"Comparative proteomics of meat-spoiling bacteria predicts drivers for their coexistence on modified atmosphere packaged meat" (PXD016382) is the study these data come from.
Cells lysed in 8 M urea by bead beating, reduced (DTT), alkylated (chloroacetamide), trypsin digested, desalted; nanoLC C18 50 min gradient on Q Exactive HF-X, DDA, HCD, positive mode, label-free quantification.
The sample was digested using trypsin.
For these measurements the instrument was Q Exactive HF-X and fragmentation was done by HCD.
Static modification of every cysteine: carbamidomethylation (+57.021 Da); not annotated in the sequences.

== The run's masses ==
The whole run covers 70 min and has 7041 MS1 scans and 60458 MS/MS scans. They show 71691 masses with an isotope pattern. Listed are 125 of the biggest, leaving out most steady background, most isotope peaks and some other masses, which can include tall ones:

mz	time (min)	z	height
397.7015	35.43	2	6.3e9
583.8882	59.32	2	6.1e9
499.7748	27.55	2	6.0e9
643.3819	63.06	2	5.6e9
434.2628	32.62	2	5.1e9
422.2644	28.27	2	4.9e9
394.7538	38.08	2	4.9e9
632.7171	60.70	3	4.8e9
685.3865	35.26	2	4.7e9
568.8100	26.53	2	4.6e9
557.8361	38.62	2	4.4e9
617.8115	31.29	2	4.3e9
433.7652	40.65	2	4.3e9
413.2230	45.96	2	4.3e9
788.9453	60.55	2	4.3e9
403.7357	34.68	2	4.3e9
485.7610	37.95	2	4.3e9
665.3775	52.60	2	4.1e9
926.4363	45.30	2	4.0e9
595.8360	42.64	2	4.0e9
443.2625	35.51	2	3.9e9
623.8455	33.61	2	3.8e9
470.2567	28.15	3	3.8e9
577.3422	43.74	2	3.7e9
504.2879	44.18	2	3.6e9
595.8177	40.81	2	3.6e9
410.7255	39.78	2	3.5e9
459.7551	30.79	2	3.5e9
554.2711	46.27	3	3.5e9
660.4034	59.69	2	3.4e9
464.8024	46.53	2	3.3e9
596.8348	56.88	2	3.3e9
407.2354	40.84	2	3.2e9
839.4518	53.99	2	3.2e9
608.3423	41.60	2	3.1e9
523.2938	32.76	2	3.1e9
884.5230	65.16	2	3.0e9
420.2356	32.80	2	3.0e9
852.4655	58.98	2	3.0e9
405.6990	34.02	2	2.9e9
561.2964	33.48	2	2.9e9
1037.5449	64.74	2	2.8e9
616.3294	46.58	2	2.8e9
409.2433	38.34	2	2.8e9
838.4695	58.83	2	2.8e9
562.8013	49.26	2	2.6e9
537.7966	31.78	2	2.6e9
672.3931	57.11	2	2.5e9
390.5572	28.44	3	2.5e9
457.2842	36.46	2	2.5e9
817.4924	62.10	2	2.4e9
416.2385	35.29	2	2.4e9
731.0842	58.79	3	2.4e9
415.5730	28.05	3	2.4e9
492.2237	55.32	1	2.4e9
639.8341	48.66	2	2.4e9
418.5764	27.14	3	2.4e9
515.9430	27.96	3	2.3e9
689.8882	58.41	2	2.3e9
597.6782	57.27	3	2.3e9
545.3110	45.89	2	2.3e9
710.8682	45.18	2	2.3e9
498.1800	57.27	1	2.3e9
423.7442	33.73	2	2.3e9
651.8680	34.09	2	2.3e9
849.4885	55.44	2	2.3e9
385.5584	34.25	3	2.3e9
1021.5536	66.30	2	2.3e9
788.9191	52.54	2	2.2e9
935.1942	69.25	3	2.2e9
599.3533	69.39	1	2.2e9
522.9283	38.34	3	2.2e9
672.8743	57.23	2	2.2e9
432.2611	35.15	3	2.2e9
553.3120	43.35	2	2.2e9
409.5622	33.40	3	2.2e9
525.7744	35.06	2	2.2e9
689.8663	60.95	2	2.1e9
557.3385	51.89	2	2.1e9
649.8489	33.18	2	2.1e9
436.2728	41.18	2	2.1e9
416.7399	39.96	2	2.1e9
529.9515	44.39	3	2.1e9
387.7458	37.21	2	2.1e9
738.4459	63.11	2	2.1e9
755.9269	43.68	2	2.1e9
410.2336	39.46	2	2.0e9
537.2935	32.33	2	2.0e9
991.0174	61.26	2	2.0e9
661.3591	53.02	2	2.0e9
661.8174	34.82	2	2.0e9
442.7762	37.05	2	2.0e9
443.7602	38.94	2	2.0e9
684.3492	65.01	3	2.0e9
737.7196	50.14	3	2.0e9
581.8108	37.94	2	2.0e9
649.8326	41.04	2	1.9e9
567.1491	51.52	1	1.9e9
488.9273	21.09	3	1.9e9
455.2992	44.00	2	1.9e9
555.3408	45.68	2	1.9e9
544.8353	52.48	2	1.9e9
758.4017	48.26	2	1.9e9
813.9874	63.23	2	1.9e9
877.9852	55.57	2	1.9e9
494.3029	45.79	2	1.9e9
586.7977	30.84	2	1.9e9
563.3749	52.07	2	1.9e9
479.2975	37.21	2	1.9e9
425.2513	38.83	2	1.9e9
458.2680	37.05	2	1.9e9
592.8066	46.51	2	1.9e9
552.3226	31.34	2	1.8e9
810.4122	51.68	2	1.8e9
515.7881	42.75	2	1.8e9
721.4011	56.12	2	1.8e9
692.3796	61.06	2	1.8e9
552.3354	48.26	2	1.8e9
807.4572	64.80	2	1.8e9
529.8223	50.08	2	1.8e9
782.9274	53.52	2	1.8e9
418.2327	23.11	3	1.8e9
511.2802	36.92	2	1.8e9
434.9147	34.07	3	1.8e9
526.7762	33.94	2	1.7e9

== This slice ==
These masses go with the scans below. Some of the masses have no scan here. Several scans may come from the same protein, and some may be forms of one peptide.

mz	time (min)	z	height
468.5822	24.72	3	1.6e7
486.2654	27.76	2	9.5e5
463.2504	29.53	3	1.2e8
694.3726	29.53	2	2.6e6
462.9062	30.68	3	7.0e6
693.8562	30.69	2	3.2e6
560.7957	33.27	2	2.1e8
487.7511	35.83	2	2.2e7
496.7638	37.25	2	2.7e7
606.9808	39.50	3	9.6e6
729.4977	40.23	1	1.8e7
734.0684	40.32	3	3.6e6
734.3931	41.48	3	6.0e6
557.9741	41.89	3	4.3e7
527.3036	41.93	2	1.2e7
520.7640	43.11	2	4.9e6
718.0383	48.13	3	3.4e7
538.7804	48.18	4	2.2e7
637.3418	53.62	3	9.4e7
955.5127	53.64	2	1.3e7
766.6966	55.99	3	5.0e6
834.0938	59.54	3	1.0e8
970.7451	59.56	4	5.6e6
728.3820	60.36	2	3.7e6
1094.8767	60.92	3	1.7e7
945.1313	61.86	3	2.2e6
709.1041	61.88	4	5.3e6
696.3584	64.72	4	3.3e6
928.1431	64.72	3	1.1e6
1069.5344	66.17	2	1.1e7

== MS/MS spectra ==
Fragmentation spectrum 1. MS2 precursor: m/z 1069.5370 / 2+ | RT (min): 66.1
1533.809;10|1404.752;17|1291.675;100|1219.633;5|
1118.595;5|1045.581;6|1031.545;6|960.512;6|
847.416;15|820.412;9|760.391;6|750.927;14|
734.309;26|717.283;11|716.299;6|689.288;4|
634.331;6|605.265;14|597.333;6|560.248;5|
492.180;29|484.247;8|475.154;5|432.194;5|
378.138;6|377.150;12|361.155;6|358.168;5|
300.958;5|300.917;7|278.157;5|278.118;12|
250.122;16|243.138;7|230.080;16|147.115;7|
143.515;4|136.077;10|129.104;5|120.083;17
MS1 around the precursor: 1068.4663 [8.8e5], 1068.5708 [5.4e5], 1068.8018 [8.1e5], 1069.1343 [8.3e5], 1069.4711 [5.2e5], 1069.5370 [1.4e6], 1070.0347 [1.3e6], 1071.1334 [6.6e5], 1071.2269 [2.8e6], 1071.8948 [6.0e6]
Peptide call: NDFDLEIPYALSYLSYSK
ID confidence: confident, 99%
Alternative assignments: none close
Peak identities:
* 147.12 = y1 +K
* 484.25 = y4 +SYS
* 597.33 = y5 +L
* 760.39 = y6 +Y
* 960.51 = y8 +LS
* 1031.55 = y9 +A
* 1291.68 = y11 +PY
* 1404.75 = y12 +I
* 1533.81 = y13 +E
* 230.08 = b2 +ND
* 377.15 = b3 +F
* 492.18 = b4 +D
* 605.27 = b5 +L
* 734.31 = b6 +E
* 129.10 = y1-18
* 475.15 = b4-17
* 716.30 = b6-18
* 717.28 = b6-17
* 243.14 = int(LE)
* 358.17 = int(DLE)
* 378.14 = int(DFD)
* 120.08 = immonium F
* 136.08 = immonium Y

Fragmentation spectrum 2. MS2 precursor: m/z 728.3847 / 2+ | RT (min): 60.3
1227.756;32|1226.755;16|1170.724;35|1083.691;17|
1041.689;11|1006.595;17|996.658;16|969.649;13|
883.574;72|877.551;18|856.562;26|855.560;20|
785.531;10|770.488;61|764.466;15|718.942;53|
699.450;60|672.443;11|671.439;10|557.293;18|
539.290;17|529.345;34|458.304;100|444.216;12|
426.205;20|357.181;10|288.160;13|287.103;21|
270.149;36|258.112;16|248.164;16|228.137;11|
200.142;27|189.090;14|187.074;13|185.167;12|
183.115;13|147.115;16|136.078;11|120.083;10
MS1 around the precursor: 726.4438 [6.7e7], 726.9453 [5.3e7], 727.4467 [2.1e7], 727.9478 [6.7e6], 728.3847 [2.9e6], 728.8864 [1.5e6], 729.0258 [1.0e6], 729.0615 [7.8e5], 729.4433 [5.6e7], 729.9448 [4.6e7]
Peptide call: N[+0.9840]GNYELYEVLIK
ID confidence: tentative, 60%
Alternative assignments: NGN[+0.9840]YELYEVLIK, doubtful, 20%
These differ only in where the modification sits.
Peak identities, assuming the first:
* 147.12 = y1 +K
* 764.47 = y6
* 877.55 = y7 +L
* 1006.60 = y8 +E
* 287.10 = b3 +N[+0.9840]GN
* 136.08 = immonium Y

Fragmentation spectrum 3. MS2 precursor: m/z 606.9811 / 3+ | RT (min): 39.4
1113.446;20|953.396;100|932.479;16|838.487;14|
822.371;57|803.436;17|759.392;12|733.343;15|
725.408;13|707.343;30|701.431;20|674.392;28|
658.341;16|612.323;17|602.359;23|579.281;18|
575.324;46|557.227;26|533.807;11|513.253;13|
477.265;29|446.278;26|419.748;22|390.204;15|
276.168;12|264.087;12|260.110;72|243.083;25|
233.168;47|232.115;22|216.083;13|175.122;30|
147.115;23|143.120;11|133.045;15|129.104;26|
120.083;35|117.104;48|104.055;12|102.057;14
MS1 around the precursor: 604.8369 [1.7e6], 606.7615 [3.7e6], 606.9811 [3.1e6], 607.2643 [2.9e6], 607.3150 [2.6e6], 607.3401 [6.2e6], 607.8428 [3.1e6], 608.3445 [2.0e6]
Peptide call: FGRPEATQEEVEAVTR
ID confidence: confident, 99%
Alternative assignments: none close
Peak identities:
* 175.12 = y1 +R
* 276.17 = y2 +T
* 446.28 = y4 +AV
* 575.32 = y5 +E
* 674.39 = y6 +V
* 803.44 = y7 +E
* 932.48 = y8 +E
* 658.34 = b6
* 759.39 = b7 +T
* 102.06 = immonium E
* 120.08 = immonium F
Probable co-eluting peptide: FIDHVLVNEK (2+), giving y1 147.12, y3 390.20, b4 513.25, y5 602.36, b5 612.32, y6 701.43, b6 725.41, y7 838.49

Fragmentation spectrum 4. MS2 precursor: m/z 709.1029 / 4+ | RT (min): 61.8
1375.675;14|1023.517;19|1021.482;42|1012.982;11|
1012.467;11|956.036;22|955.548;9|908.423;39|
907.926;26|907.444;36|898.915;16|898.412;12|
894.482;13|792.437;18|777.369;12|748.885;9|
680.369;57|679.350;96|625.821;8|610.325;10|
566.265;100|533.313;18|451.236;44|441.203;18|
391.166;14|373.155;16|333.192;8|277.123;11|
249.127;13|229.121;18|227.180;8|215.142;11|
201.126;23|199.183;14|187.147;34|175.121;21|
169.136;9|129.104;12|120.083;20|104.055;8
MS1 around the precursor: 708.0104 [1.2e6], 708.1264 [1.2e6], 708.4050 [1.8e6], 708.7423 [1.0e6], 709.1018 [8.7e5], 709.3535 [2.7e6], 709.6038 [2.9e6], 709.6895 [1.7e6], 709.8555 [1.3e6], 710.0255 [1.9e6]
Peptide call: EFNFEPKPHWDLGTDLDILDFER
ID confidence: fairly confident, 90%
Alternative assignments: none close
Peak identities:
* 175.12 = y1 +R
* 451.24 = y3 +FE
* 566.27 = y4 +D
* 679.35 = y5 +L
* 792.44 = y6 +I
* 277.12 = b2 +EF
* 391.17 = b3 +N
* 1021.48 = b17^2
* 373.16 = b3-18
* 898.41 = b15-18^2
* 898.92 = b15-17^2
* 249.13 = a2
* 199.18 = int(IL-28)
* 201.13 = int(DL-28)
* 227.18 = int(IL)
* 229.12 = int(DL)
* 120.08 = immonium F

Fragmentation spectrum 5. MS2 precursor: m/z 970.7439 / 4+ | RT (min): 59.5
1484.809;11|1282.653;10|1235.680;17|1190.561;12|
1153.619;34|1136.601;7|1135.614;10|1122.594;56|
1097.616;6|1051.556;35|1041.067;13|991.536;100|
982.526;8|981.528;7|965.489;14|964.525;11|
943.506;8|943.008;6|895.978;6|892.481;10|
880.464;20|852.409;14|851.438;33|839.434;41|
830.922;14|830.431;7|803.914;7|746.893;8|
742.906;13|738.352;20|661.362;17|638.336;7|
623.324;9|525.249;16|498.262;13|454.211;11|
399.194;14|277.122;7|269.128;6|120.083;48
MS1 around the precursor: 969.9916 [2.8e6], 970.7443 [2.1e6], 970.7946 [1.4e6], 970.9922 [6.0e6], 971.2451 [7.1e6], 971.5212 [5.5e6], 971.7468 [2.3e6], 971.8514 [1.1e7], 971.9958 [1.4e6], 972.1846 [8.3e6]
Peptide call: FEEDAFLIEDNDTFLVPTAEVPVTNYHRDEILK
ID confidence: tentative, 60%
Alternative assignments: none close
Peak identities:
* 1484.81 = y12
* 742.91 = y12^2
* 892.48 = y15^2 +AEV
* 943.01 = y16^2 +T
* 991.54 = y17^2 +P
* 661.36 = y17^3
* 1041.07 = y18^2 +V
* 1097.62 = y19^2 +L
* 277.12 = b2 +FE
* 982.53 = y17-18^2
* 399.19 = int(PTAE)
* 498.26 = int(PTAEV)
* 120.08 = immonium F
* 943.51 = y16^2 isotope

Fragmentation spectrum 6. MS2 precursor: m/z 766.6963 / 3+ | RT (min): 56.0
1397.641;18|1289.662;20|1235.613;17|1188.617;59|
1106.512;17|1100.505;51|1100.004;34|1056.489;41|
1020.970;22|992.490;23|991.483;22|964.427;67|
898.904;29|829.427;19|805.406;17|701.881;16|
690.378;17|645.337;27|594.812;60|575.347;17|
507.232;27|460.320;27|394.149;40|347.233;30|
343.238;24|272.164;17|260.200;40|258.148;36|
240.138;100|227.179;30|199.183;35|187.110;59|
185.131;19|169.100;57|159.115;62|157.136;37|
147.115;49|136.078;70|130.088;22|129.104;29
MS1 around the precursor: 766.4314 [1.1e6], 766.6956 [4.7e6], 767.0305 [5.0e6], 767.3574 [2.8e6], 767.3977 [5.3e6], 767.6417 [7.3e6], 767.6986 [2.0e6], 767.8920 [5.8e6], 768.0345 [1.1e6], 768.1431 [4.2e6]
Peptide call: VSAIMFDHYQDWDDDLSIK
ID confidence: confident, 99%
Alternative assignments: none close
Peak identities:
* 147.12 = y1 +K
* 260.20 = y2 +I
* 347.23 = y3 +S
* 460.32 = y4 +L
* 575.35 = y5 +D
* 690.38 = y6 +D
* 805.41 = y7 +D
* 991.48 = y8 +W
* 1106.51 = y9 +D
* 1397.64 = y11 +YQ
* 898.90 = y14^2 +FDH
* 964.43 = y15^2 +M
* 1020.97 = y16^2 +I
* 1056.49 = y17^2 +A
* 1100.00 = y18^2 +S
* 187.11 = b2 +VS
* 258.15 = b3 +A
* 129.10 = y1-18
* 130.09 = y1-17
* 169.10 = b2-18
* 240.14 = b3-18
* 159.12 = a2
* 157.14 = int(AI-28)
* 185.13 = int(AI)
* 272.16 = int(SAI)
* 394.15 = int(MFD)
* 507.23 = int(IMFD)
* 136.08 = immonium Y
* 992.49 = y8 isotope
* 1100.51 = y18^2 isotope

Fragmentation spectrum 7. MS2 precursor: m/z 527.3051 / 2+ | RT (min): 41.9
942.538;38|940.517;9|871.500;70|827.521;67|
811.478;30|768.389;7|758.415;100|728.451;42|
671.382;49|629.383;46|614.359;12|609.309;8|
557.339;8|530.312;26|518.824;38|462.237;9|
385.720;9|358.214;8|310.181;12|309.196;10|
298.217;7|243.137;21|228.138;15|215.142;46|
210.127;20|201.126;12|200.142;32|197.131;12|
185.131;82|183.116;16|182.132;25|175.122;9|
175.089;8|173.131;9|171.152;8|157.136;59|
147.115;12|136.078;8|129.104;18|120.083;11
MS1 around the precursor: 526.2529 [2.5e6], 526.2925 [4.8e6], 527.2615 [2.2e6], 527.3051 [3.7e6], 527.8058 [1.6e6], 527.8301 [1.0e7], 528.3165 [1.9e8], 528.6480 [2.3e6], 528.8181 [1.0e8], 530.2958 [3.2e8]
Peptide call: LESSTLYLK
ID confidence: fairly confident, 90%
Alternative assignments: none close
Peak identities:
* 147.12 = y1 +K
* 940.52 = y8
* 243.14 = b2 +LE
* 462.24 = y8-17^2
* 215.14 = a2
* 136.08 = immonium Y

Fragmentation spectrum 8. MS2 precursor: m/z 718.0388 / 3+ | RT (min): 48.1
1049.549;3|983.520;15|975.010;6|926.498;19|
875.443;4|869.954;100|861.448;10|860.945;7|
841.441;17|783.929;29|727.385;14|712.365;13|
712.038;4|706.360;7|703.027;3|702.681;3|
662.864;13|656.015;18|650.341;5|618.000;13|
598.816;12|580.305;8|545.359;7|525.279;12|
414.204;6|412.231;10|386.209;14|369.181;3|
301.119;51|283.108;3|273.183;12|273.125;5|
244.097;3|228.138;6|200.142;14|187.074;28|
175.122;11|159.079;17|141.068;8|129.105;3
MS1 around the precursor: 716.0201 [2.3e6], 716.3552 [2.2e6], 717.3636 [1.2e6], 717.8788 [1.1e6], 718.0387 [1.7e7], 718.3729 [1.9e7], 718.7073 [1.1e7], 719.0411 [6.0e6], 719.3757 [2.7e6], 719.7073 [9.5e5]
Peptide call: GENLGDLEKFPEYDTLRR
ID confidence: confident, 99%
Alternative assignments: none close
Peak identities:
* 175.12 = y1 +R
* 545.36 = y4 +TLR
* 273.18 = y4^2
* 412.23 = y6^2 +YD
* 1049.55 = y8 +PE
* 525.28 = y8^2
* 598.82 = y9^2 +F
* 662.86 = y10^2 +K
* 727.39 = y11^2 +E
* 783.93 = y12^2 +L
* 841.44 = y13^2 +D
* 869.95 = y14^2 +G
* 926.50 = y15^2 +L
* 618.00 = y15^3
* 983.52 = y16^2 +N
* 656.02 = y16^3
* 187.07 = b2 +GE
* 301.12 = b3 +N
* 414.20 = b4 +L
* 860.95 = y14-18^2
* 861.45 = y14-17^2
* 975.01 = y16-17^2
* 283.11 = b3-18
* 159.08 = a2
* 273.13 = a3
* 386.21 = a4
* 712.04 = prec-18^3
* 712.37 = prec-17^3
* 200.14 = int(NL-28)
* 228.14 = int(NL)
* 244.10 = int(EN)

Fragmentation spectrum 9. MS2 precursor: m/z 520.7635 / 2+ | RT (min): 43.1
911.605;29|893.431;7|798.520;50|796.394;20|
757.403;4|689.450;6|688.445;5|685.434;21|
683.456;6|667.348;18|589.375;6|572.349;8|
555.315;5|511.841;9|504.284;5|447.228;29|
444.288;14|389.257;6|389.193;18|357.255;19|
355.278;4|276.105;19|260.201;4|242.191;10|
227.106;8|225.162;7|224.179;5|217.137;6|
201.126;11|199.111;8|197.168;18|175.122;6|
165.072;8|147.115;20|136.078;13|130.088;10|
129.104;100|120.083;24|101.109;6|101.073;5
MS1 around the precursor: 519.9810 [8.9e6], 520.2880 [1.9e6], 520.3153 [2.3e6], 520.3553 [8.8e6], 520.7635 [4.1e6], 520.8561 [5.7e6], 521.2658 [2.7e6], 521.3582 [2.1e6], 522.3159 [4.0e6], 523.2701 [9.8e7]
Peptide call: FPEYDTLR
ID confidence: confident, 99%
Alternative assignments: none close
Peak identities:
* 175.12 = y1 +R
* 389.26 = y3 +TL
* 504.28 = y4 +D
* 667.35 = y5 +Y
* 796.39 = y6 +E
* 447.23 = y7^2 +P
* 217.14 = a2
* 120.08 = immonium F
* 136.08 = immonium Y

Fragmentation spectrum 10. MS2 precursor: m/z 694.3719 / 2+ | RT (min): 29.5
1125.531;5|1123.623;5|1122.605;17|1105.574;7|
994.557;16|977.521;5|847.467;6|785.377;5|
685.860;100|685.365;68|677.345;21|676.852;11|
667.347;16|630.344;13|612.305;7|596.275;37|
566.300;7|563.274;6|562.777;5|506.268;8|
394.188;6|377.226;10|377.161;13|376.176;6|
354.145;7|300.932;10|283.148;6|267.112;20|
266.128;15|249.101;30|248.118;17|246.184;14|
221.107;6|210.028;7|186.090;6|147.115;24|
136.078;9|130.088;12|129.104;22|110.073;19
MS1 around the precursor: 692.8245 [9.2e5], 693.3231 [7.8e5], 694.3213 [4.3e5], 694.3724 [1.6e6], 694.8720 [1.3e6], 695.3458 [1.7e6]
Peptide call: QHQFNKVEMVK
ID confidence: confident, 99%
Alternative assignments: none close
Peak identities:
* 147.12 = y1 +K
* 246.18 = y2 +V
* 377.23 = y3 +M
* 506.27 = y4 +E
* 847.47 = y7 +NKV
* 994.56 = y8 +F
* 1122.61 = y9 +Q
* 630.34 = y10^2 +H
* 266.13 = b2 +QH
* 394.19 = b3 +Q
* 129.10 = y1-18
* 130.09 = y1-17
* 977.52 = y8-17
* 1105.57 = y9-17
* 248.12 = b2-18
* 249.10 = b2-17
* 376.18 = b3-18
* 377.16 = b3-17
* 1125.53 = b9-17
* 562.78 = b9-18^2
* 563.27 = b9-17^2
* 612.31 = b10-18^2
* 685.37 = prec-18^2
* 685.86 = prec-17^2
* 110.07 = immonium H

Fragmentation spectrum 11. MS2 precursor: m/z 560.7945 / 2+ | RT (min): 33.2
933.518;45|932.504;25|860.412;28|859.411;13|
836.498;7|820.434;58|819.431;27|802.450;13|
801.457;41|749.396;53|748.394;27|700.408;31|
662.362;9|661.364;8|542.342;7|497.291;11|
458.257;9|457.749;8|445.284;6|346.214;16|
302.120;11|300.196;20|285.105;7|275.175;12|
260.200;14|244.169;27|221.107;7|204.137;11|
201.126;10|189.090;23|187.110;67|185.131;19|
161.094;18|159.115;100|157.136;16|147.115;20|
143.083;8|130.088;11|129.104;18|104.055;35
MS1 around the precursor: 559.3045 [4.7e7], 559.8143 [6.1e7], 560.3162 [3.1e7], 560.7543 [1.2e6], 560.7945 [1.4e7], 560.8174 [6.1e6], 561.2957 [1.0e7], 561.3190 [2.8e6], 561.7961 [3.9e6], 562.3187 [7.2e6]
Peptide call: TSMTGTGQLPK
ID confidence: confident, 99%
Alternative assignments: none close
Peak identities:
* 147.12 = y1 +K
* 244.17 = y2 +P
* 542.34 = y5 +GQL
* 700.41 = y7 +GT
* 801.46 = y8 +T
* 932.50 = y9 +M
* 189.09 = b2 +TS
* 129.10 = y1-18
* 130.09 = y1-17
* 457.75 = y9-18^2
* 302.12 = b3-18
* 859.41 = b9-18
* 161.09 = a2
* 104.06 = immonium M
Probable co-eluting peptide: SVIASSEVAAGK (2+), giving b2 187.11, y2 204.14, y3 275.18, b3 300.20, y4 346.21, y5 445.28, y7 661.36, y8 748.39, y9 819.43

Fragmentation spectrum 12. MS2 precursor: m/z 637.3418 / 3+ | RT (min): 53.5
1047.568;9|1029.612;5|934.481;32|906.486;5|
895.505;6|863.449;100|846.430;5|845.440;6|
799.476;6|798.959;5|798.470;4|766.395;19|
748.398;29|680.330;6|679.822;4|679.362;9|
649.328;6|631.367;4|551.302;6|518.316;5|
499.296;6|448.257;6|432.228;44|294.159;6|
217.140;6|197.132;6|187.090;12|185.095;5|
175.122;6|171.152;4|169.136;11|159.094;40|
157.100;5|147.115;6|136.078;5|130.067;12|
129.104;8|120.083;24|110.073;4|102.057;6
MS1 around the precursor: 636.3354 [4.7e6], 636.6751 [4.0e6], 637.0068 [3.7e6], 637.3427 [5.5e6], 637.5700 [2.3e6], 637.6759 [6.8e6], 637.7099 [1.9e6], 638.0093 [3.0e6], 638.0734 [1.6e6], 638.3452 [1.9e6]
Peptide call: KYDIEVWIPSQNVYR
ID confidence: confident, 99%
Alternative assignments: none close
Peak identities:
* 175.12 = y1 +R
* 551.30 = y4 +NVY
* 679.36 = y5 +Q
* 766.40 = y6 +S
* 863.45 = y7 +P
* 432.23 = y7^2
* 649.33 = b5
* 748.40 = b6 +V
* 934.48 = b7 +W
* 1047.57 = b8 +I
* 845.44 = y7-18
* 846.43 = y7-17
* 906.49 = a7
* 157.10 = int(PS-28)
* 185.10 = int(PS)
* 102.06 = immonium E
* 136.08 = immonium Y
* 159.09 = immonium W

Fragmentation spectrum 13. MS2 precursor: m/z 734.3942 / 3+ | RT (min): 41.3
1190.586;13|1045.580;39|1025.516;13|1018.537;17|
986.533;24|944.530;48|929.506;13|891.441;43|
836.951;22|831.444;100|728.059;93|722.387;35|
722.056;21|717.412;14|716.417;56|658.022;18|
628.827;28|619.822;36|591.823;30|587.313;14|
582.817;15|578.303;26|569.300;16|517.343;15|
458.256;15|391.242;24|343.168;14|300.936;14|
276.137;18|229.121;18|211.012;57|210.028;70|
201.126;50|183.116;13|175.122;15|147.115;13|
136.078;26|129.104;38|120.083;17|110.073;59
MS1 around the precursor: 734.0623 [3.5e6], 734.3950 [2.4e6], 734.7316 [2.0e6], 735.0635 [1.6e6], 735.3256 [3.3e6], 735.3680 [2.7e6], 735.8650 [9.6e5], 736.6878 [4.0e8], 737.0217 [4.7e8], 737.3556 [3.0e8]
Peptide call: EVNGKVEYVHTIN[+0.9840]GSGLAVGR as its M+1 isotope
ID confidence: leaning, 80%
Alternative assignments: none close
Peak identities:
* 175.12 = y1 +R
* 716.42 = y8
* 831.44 = y9 +N[+0.9840]
* 944.53 = y10 +I
* 1045.58 = y11 +T
* 591.82 = y12^2 +H
* 836.95 = y16^2
* 929.51 = y18^2 +GK
* 986.53 = y19^2 +N
* 658.02 = y19^3
* 229.12 = b2 +EV
* 343.17 = b3 +N
* 1018.54 = b9
* 578.30 = b10^2 +H
* 628.83 = b11^2 +T
* 582.82 = y12-18^2
* 569.30 = b10-18^2
* 619.82 = b11-18^2
* 201.13 = a2
* 728.06 = prec-18^3
* 110.07 = immonium H
* 136.08 = immonium Y

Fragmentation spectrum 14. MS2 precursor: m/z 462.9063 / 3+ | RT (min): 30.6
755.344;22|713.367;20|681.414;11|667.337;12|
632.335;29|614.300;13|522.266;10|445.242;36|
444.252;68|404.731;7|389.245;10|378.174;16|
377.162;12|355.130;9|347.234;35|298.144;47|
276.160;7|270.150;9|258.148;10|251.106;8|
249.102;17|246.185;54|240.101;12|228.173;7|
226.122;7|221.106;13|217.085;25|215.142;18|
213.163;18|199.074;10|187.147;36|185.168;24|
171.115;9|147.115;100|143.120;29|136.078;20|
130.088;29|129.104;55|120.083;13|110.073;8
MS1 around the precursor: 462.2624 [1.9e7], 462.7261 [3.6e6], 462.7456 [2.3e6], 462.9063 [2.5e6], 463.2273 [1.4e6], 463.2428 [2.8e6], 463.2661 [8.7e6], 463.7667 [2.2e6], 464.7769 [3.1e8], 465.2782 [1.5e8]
Peptide call: [-17.0265]-QHQFNKVEM[+15.9949]VK
ID confidence: confident, 99%
Alternative assignments: none close
Peak identities:
* 147.12 = y1 +K
* 246.19 = y2 +V
* 522.27 = y4 +EM[+15.9949]
* 249.10 = b2 +[-17.0265]-QH
* 377.16 = b3 +Q
* 129.10 = y1-18
* 130.09 = y1-17
* 228.17 = y2-18
* 221.11 = a2
* 110.07 = immonium H
* 120.08 = immonium F

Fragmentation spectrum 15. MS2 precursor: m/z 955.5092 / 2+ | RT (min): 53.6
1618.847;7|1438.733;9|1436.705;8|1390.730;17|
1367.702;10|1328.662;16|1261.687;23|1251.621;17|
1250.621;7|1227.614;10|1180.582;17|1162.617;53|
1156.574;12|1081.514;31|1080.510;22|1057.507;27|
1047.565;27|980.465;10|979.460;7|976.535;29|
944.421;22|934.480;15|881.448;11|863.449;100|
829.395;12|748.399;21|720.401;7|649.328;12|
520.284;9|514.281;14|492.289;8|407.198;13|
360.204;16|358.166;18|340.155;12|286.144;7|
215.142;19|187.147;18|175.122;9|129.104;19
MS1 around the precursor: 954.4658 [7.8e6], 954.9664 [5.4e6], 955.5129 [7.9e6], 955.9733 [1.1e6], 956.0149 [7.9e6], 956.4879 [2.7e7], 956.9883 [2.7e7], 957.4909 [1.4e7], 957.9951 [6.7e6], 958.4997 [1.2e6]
The same neutral mass as scan 12, at another charge and at about the same time. Shared peaks include that scan's b5, b6, b7, b8, y1 and y7.
Peptide call: KYDIEVWIPSQNVYR
ID confidence: confident, 99%
Alternative assignments: none close
Peak identities:
* 175.12 = y1 +R
* 863.45 = y7
* 976.54 = y8 +I
* 1162.62 = y9 +W
* 1261.69 = y10 +V
* 1390.73 = y11 +E
* 1618.85 = y13 +DI
* 407.20 = b3 +KYD
* 520.28 = b4 +I
* 649.33 = b5 +E
* 748.40 = b6 +V
* 934.48 = b7 +W
* 1047.57 = b8 +I
* 492.29 = a4
* 720.40 = a6
* 340.16 = int(DIE-18)
* 358.17 = int(DIE)
Probable co-eluting peptide: TLEEGQAVTFEVEDGQR (2+), giving b2 215.14, y3 360.20, y8 979.46, y9 1080.51, y11 1250.62

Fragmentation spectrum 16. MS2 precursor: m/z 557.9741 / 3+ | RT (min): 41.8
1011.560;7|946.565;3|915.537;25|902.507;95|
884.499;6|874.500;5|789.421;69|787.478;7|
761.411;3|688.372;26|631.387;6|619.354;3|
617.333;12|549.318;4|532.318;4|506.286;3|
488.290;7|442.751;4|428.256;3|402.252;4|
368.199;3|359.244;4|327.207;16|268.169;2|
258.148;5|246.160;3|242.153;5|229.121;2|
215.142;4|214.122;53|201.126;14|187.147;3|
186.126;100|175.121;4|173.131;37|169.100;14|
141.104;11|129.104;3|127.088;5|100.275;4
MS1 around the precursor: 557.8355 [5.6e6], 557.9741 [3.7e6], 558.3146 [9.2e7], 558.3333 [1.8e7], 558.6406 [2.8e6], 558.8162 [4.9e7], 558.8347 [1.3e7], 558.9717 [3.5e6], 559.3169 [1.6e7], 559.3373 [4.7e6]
Peptide call: VEYVHTINGSGLAVGR
ID confidence: tentative, 60%
Alternative assignments: none close
Peak identities:
* 175.12 = y1 +R
* 402.25 = y4 +AVG
* 229.12 = b2 +VE
* 201.13 = a2

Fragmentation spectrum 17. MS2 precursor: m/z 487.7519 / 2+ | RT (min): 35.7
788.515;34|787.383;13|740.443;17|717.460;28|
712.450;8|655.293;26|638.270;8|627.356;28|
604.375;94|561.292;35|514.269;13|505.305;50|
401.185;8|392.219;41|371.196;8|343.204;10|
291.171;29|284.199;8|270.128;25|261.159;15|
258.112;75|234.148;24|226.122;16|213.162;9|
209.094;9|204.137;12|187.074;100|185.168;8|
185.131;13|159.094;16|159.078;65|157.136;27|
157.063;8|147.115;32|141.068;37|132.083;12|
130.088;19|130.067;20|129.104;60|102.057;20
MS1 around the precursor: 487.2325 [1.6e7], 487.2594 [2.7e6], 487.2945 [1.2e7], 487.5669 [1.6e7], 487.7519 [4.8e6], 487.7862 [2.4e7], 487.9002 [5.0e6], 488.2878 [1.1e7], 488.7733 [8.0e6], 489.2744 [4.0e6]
Peptide call: GENLGDLEK
ID confidence: fairly confident, 90%
Alternative assignments: none close
Peak identities:
* 147.12 = y1 +K
* 561.29 = y5
* 187.07 = b2 +GE
* 130.09 = y1-17
* 159.08 = a2

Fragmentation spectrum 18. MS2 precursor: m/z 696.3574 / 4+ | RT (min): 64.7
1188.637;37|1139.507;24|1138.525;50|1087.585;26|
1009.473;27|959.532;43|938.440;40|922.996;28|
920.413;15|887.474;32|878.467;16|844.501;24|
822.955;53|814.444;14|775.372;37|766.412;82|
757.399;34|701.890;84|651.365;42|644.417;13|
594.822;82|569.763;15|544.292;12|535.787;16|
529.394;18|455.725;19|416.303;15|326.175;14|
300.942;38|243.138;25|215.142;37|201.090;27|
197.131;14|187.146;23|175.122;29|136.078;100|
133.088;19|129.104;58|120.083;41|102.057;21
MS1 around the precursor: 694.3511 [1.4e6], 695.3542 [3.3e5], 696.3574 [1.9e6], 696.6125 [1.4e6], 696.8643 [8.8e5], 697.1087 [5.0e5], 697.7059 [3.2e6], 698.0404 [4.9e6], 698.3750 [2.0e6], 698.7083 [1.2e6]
Peptide call: FAKPEDSYAELETLTQDAEDILKR
ID confidence: confident, 99%
Alternative assignments: none close
Peak identities:
* 175.12 = y1 +R
* 416.30 = y3 +LK
* 529.39 = y4 +I
* 644.42 = y5 +D
* 844.50 = y7 +AE
* 959.53 = y8 +D
* 1087.59 = y9 +Q
* 544.29 = y9^2
* 1188.64 = y10 +T
* 594.82 = y10^2
* 651.37 = y11^2 +L
* 701.89 = y12^2 +T
* 766.41 = y13^2 +E
* 822.96 = y14^2 +L
* 887.47 = y15^2 +E
* 923.00 = y16^2 +A
* 775.37 = b7
* 938.44 = b8 +Y
* 1009.47 = b9 +A
* 1138.53 = b10 +E
* 569.76 = b10^2
* 535.79 = y9-17^2
* 814.44 = y14-17^2
* 878.47 = y15-18^2
* 187.15 = int(TL-28)
* 197.13 = int(TL-18)
* 201.09 = int(AE)
* 215.14 = int(TL)
* 243.14 = int(EL)
* 102.06 = immonium E
* 120.08 = immonium F
* 136.08 = immonium Y

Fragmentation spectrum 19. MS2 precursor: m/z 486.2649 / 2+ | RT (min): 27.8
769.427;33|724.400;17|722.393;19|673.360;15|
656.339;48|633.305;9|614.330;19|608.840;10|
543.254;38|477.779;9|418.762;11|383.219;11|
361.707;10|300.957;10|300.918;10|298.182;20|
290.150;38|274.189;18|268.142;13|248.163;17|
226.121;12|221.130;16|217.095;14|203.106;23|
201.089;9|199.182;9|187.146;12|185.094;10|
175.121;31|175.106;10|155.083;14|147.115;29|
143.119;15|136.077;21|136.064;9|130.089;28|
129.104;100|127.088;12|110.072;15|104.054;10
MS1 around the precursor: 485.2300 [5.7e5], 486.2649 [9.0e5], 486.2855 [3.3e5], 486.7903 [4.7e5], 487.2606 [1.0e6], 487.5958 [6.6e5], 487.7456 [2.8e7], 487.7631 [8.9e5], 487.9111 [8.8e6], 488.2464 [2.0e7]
Peptide call: TTIICAHR
ID confidence: confident, 99%
Alternative assignments: none close
Peak identities:
* 175.12 = y1 +R
* 383.22 = y3 +AH
* 543.25 = y4 +C
* 656.34 = y5 +I
* 769.43 = y6 +I
* 203.11 = b2 +TT
* 185.09 = b2-18
* 298.18 = b3-18
* 110.07 = immonium H

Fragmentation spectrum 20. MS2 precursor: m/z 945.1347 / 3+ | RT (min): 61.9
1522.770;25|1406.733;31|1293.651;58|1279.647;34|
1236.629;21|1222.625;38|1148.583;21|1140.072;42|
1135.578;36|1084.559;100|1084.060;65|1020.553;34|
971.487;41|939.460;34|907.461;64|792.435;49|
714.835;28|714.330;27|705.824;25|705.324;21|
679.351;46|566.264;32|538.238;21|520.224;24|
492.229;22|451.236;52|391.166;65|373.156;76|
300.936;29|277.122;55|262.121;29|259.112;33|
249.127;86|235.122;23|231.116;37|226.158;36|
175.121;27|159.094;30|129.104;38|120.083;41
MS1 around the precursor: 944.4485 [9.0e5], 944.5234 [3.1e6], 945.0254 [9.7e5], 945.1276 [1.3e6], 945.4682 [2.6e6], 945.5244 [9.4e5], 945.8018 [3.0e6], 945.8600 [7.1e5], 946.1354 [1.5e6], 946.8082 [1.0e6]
Same neutral mass as scan 4, in a different charge state and at about the same time. Shared peaks include scan 4's b2, b3, y1, y3, y4, y5 and y6.
Peptide call: EFNFEPKPHWDLGTDLDILDFER
ID confidence: confident, 99%
Alternative assignments: none close
Peak identities:
* 175.12 = y1 +R
* 451.24 = y3 +FE
* 566.26 = y4 +D
* 679.35 = y5 +L
* 792.44 = y6 +I
* 907.46 = y7 +D
* 1020.55 = y8 +L
* 1135.58 = y9 +D
* 1236.63 = y10 +T
* 1293.65 = y11 +G
* 1406.73 = y12 +L
* 971.49 = y16^2
* 1084.06 = y18^2 +PK
* 1148.58 = y19^2 +E
* 277.12 = b2 +EF
* 391.17 = b3 +N
* 538.24 = b4 +F
* 714.33 = b11^2
* 1140.07 = y19-17^2
* 259.11 = b2-18
* 373.16 = b3-18
* 520.22 = b4-18
* 705.32 = b11-18^2
* 705.82 = b11-17^2
* 249.13 = a2
* 939.46 = prec-17^3
* 226.16 = int(PK)
* 235.12 = int(PH)
* 262.12 = int(FN)
* 120.08 = immonium F
* 159.09 = immonium W
* 714.84 = b11^2 isotope
* 1084.56 = y18^2 isotope

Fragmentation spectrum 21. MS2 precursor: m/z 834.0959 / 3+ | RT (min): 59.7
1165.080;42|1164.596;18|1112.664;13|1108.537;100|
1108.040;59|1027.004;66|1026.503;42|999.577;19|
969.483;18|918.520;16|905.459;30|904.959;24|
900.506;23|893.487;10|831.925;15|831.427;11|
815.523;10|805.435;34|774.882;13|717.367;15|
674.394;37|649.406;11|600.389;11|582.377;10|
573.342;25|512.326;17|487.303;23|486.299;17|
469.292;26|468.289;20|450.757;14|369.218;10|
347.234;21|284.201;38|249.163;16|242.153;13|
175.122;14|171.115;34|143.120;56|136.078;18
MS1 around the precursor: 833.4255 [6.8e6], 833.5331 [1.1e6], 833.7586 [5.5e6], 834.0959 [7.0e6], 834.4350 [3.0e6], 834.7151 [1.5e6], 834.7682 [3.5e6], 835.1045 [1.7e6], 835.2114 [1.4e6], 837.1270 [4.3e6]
Peptide call: RLELPYQVLSM[+15.9949]CTADLGFTAAK
ID confidence: tentative, 60%
Alternative assignments: none close
Peak identities:
* 893.49 = y9
* 512.33 = b4
* 900.51 = b7 +PYQ
* 450.76 = b7^2
* 999.58 = b8 +V
* 1112.66 = b9 +L
* 136.08 = immonium Y

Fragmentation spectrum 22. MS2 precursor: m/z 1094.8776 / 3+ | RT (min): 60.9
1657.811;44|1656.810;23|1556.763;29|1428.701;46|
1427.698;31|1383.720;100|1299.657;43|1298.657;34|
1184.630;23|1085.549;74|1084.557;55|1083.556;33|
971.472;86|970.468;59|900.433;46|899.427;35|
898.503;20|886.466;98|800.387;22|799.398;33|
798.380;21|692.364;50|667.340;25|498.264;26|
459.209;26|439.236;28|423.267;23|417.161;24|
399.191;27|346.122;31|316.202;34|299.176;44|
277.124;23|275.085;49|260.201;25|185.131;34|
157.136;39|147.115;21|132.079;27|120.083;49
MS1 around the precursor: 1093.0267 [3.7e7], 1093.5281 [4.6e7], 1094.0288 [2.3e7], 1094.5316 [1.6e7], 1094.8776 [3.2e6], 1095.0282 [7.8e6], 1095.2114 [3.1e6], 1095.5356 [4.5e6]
Peptide call: FEEDAFLIEDNDTFLVPTAEVPVTNYHR as its M+1 isotope
ID confidence: tentative, 55%
Alternative assignments: none close
Peak identities:
* 886.47 = y7
* 1383.72 = y12
* 692.36 = y12^2
* 277.12 = b2 +FE
* 971.47 = y17-17^2
* 1085.55 = y19-18^2
* 120.08 = immonium F

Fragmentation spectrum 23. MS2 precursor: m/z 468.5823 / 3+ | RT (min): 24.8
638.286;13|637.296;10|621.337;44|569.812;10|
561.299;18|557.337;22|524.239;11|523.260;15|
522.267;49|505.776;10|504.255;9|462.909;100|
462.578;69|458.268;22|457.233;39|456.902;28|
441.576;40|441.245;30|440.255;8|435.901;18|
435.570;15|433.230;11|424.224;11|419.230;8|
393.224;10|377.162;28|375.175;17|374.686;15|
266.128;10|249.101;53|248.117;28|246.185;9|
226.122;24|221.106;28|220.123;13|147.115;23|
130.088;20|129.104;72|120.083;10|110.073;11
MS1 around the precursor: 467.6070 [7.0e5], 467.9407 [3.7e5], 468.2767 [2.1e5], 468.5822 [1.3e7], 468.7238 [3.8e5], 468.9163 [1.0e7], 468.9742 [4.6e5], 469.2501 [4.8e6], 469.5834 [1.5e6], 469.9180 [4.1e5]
Relative to scan 10, the neutral mass is about 16.00 Da heavier. Recurring here: scan 10's b2, y1 and y2. Moved by the same mass: scan 10's y3 to 393.22, y4 to 522.27.
Peptide call: QHQFNKVEM[+15.9949]VK
ID confidence: confident, 99%
Alternative assignments: none close
Peak identities:
* 147.12 = y1 +K
* 246.19 = y2 +V
* 393.22 = y3 +M[+15.9949]
* 522.27 = y4 +E
* 621.34 = y5 +V
* 505.78 = y8^2 +FNK
* 569.81 = y9^2 +Q
* 266.13 = b2 +QH
* 129.10 = y1-18
* 130.09 = y1-17
* 458.27 = y4-64
* 504.26 = y4-18
* 557.34 = y5-64
* 561.30 = y9-17^2
* 248.12 = b2-18
* 249.10 = b2-17
* 377.16 = b3-17
* 524.24 = b4-17
* 637.30 = b5-18
* 433.23 = b7-17^2
* 462.58 = prec-18^3
* 462.91 = prec-17^3
* 110.07 = immonium H
* 120.08 = immonium F

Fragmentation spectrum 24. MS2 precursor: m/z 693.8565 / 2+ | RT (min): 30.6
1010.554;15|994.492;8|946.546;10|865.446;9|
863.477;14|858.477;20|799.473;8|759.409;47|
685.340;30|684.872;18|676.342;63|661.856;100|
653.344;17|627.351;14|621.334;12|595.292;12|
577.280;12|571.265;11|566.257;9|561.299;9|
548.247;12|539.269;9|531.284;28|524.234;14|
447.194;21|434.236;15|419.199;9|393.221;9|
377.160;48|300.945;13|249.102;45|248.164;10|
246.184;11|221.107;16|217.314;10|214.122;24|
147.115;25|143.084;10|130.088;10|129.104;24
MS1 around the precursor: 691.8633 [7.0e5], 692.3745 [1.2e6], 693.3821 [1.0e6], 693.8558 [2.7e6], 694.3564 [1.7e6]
Same neutral mass as scan 14, in a different charge state and at about the same time. The peaks in common include scan 14's b2, b3, y1 and y2.
Peptide call: [-17.0265]-QHQFNKVEM[+15.9949]VK
ID confidence: confident, 99%
Alternative assignments: none close
Peak identities:
* 147.12 = y1 +K
* 246.18 = y2 +V
* 393.22 = y3 +M[+15.9949]
* 621.33 = y5 +VE
* 863.48 = y7 +NK
* 1010.55 = y8 +F
* 249.10 = b2 +[-17.0265]-QH
* 377.16 = b3 +Q
* 524.23 = b4 +F
* 865.45 = b7 +NKV
* 994.49 = b8 +E
* 571.27 = b9^2 +M[+15.9949]
* 129.10 = y1-18
* 130.09 = y1-17
* 799.47 = y7-64
* 946.55 = y8-64
* 561.30 = y9-17^2
* 221.11 = a2
* 661.86 = prec-64^2
* 685.34 = prec-17^2

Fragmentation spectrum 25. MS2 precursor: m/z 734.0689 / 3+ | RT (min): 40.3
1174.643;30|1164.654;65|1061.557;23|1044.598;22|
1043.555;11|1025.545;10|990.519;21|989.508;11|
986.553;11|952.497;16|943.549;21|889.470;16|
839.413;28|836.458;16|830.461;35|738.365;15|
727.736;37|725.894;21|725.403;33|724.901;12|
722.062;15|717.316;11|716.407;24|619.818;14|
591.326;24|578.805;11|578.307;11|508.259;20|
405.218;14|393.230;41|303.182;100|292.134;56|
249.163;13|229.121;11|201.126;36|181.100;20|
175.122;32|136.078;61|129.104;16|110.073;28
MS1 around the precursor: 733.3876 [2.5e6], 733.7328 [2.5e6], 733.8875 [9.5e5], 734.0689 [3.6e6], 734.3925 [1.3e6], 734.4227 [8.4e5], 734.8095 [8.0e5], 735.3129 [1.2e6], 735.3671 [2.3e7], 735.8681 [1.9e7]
Peptide call: EVNGKVEYVHTINGSGLAVGR as its M+1 isotope
ID confidence: fairly confident, 85%
Alternative assignments: none close
Peak identities:
* 175.12 = y1 +R
* 716.41 = y8
* 830.46 = y9 +N
* 943.55 = y10 +I
* 1044.60 = y11 +T
* 591.33 = y12^2 +H
* 836.46 = y16^2
* 229.12 = b2 +EV
* 578.31 = b10^2
* 619.82 = b11-18^2
* 201.13 = a2
* 727.74 = prec-18^3
* 110.07 = immonium H
* 136.08 = immonium Y
* 578.81 = b10^2 isotope

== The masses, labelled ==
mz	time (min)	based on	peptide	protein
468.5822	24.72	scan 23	QHQFNKVEM[+15.9949]VK	serS
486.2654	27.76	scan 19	TTIICAHR	bmrC
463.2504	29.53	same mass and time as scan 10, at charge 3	QHQFNKVEMVK	serS
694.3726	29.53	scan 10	QHQFNKVEMVK	serS
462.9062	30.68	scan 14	[-17.0265]-QHQFNKVEM[+15.9949]VK	serS
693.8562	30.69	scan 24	[-17.0265]-QHQFNKVEM[+15.9949]VK	serS
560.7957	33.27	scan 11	TSMTGTGQLPK	serS
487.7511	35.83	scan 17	GENLGDLEK	serS
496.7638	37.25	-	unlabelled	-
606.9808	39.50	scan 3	FGRPEATQEEVEAVTR	bmrC
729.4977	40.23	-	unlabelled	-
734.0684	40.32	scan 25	EVNGKVEYVHTINGSGLAVGR as its M+1 isotope	serS
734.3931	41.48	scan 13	EVNGKVEYVHTIN[+0.9840]GSGLAVGR as its M+1 isotope (uncertain)	serS, if the peptide is right
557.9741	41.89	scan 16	VEYVHTINGSGLAVGR (uncertain)	serS, if the peptide is right
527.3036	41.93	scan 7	LESSTLYLK	cydA
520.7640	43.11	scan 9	FPEYDTLR	serS
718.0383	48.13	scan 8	GENLGDLEKFPEYDTLRR	serS
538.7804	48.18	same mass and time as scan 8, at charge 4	GENLGDLEKFPEYDTLRR	serS
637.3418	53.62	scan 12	KYDIEVWIPSQNVYR	serS
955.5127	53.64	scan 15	KYDIEVWIPSQNVYR	serS
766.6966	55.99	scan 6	VSAIMFDHYQDWDDDLSIK	TetR/AcrR family transcriptional regulator (A0A1D2KM50)
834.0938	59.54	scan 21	RLELPYQVLSM[+15.9949]CTADLGFTAAK (uncertain)	serS, if the peptide is right
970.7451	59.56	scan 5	FEEDAFLIEDNDTFLVPTAEVPVTNYHRDEILK (uncertain)	serS, if the peptide is right
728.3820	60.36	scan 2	N[+0.9840]GNYELYEVLIK (uncertain)	TetR/AcrR family transcriptional regulator (A0A1D2KM50), if the peptide is right
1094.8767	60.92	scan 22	FEEDAFLIEDNDTFLVPTAEVPVTNYHR as its M+1 isotope (uncertain)	serS, if the peptide is right
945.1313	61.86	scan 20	EFNFEPKPHWDLGTDLDILDFER	serS
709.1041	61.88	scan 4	EFNFEPKPHWDLGTDLDILDFER	serS
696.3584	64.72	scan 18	FAKPEDSYAELETLTQDAEDILKR	serS
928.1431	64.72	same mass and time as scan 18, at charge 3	FAKPEDSYAELETLTQDAEDILKR	serS
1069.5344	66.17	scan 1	NDFDLEIPYALSYLSYSK	cydA

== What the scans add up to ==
- Scans 1 and 7: 2 peptides of Cytochrome bb' ubiquinol oxidase (Subunit I) (cydA, A0A1D2KF79). These scans cover residues 279-296 and 362-370 of its 472 residues.
- Scans 3 and 19: 2 peptides of Efflux ABC transporter (ATP-binding protein) (bmrC, A0A2X0QUT4). These scans cover residues 432-447 and 523-530 of its 582 residues.
- Scans 4, 8, 9, 10, 11, 12, 14, 15, 17, 18, 20, 23, 24 and 25: 9 peptides of Serine--tRNA ligase (serS, A0A1D2L135). These scans cover residues 22-39, 132-154, 203-213, 278-312, 334-348 and 371-391 of its 424 residues. Scans 5, 13, 16, 21 and 22 may belong here too.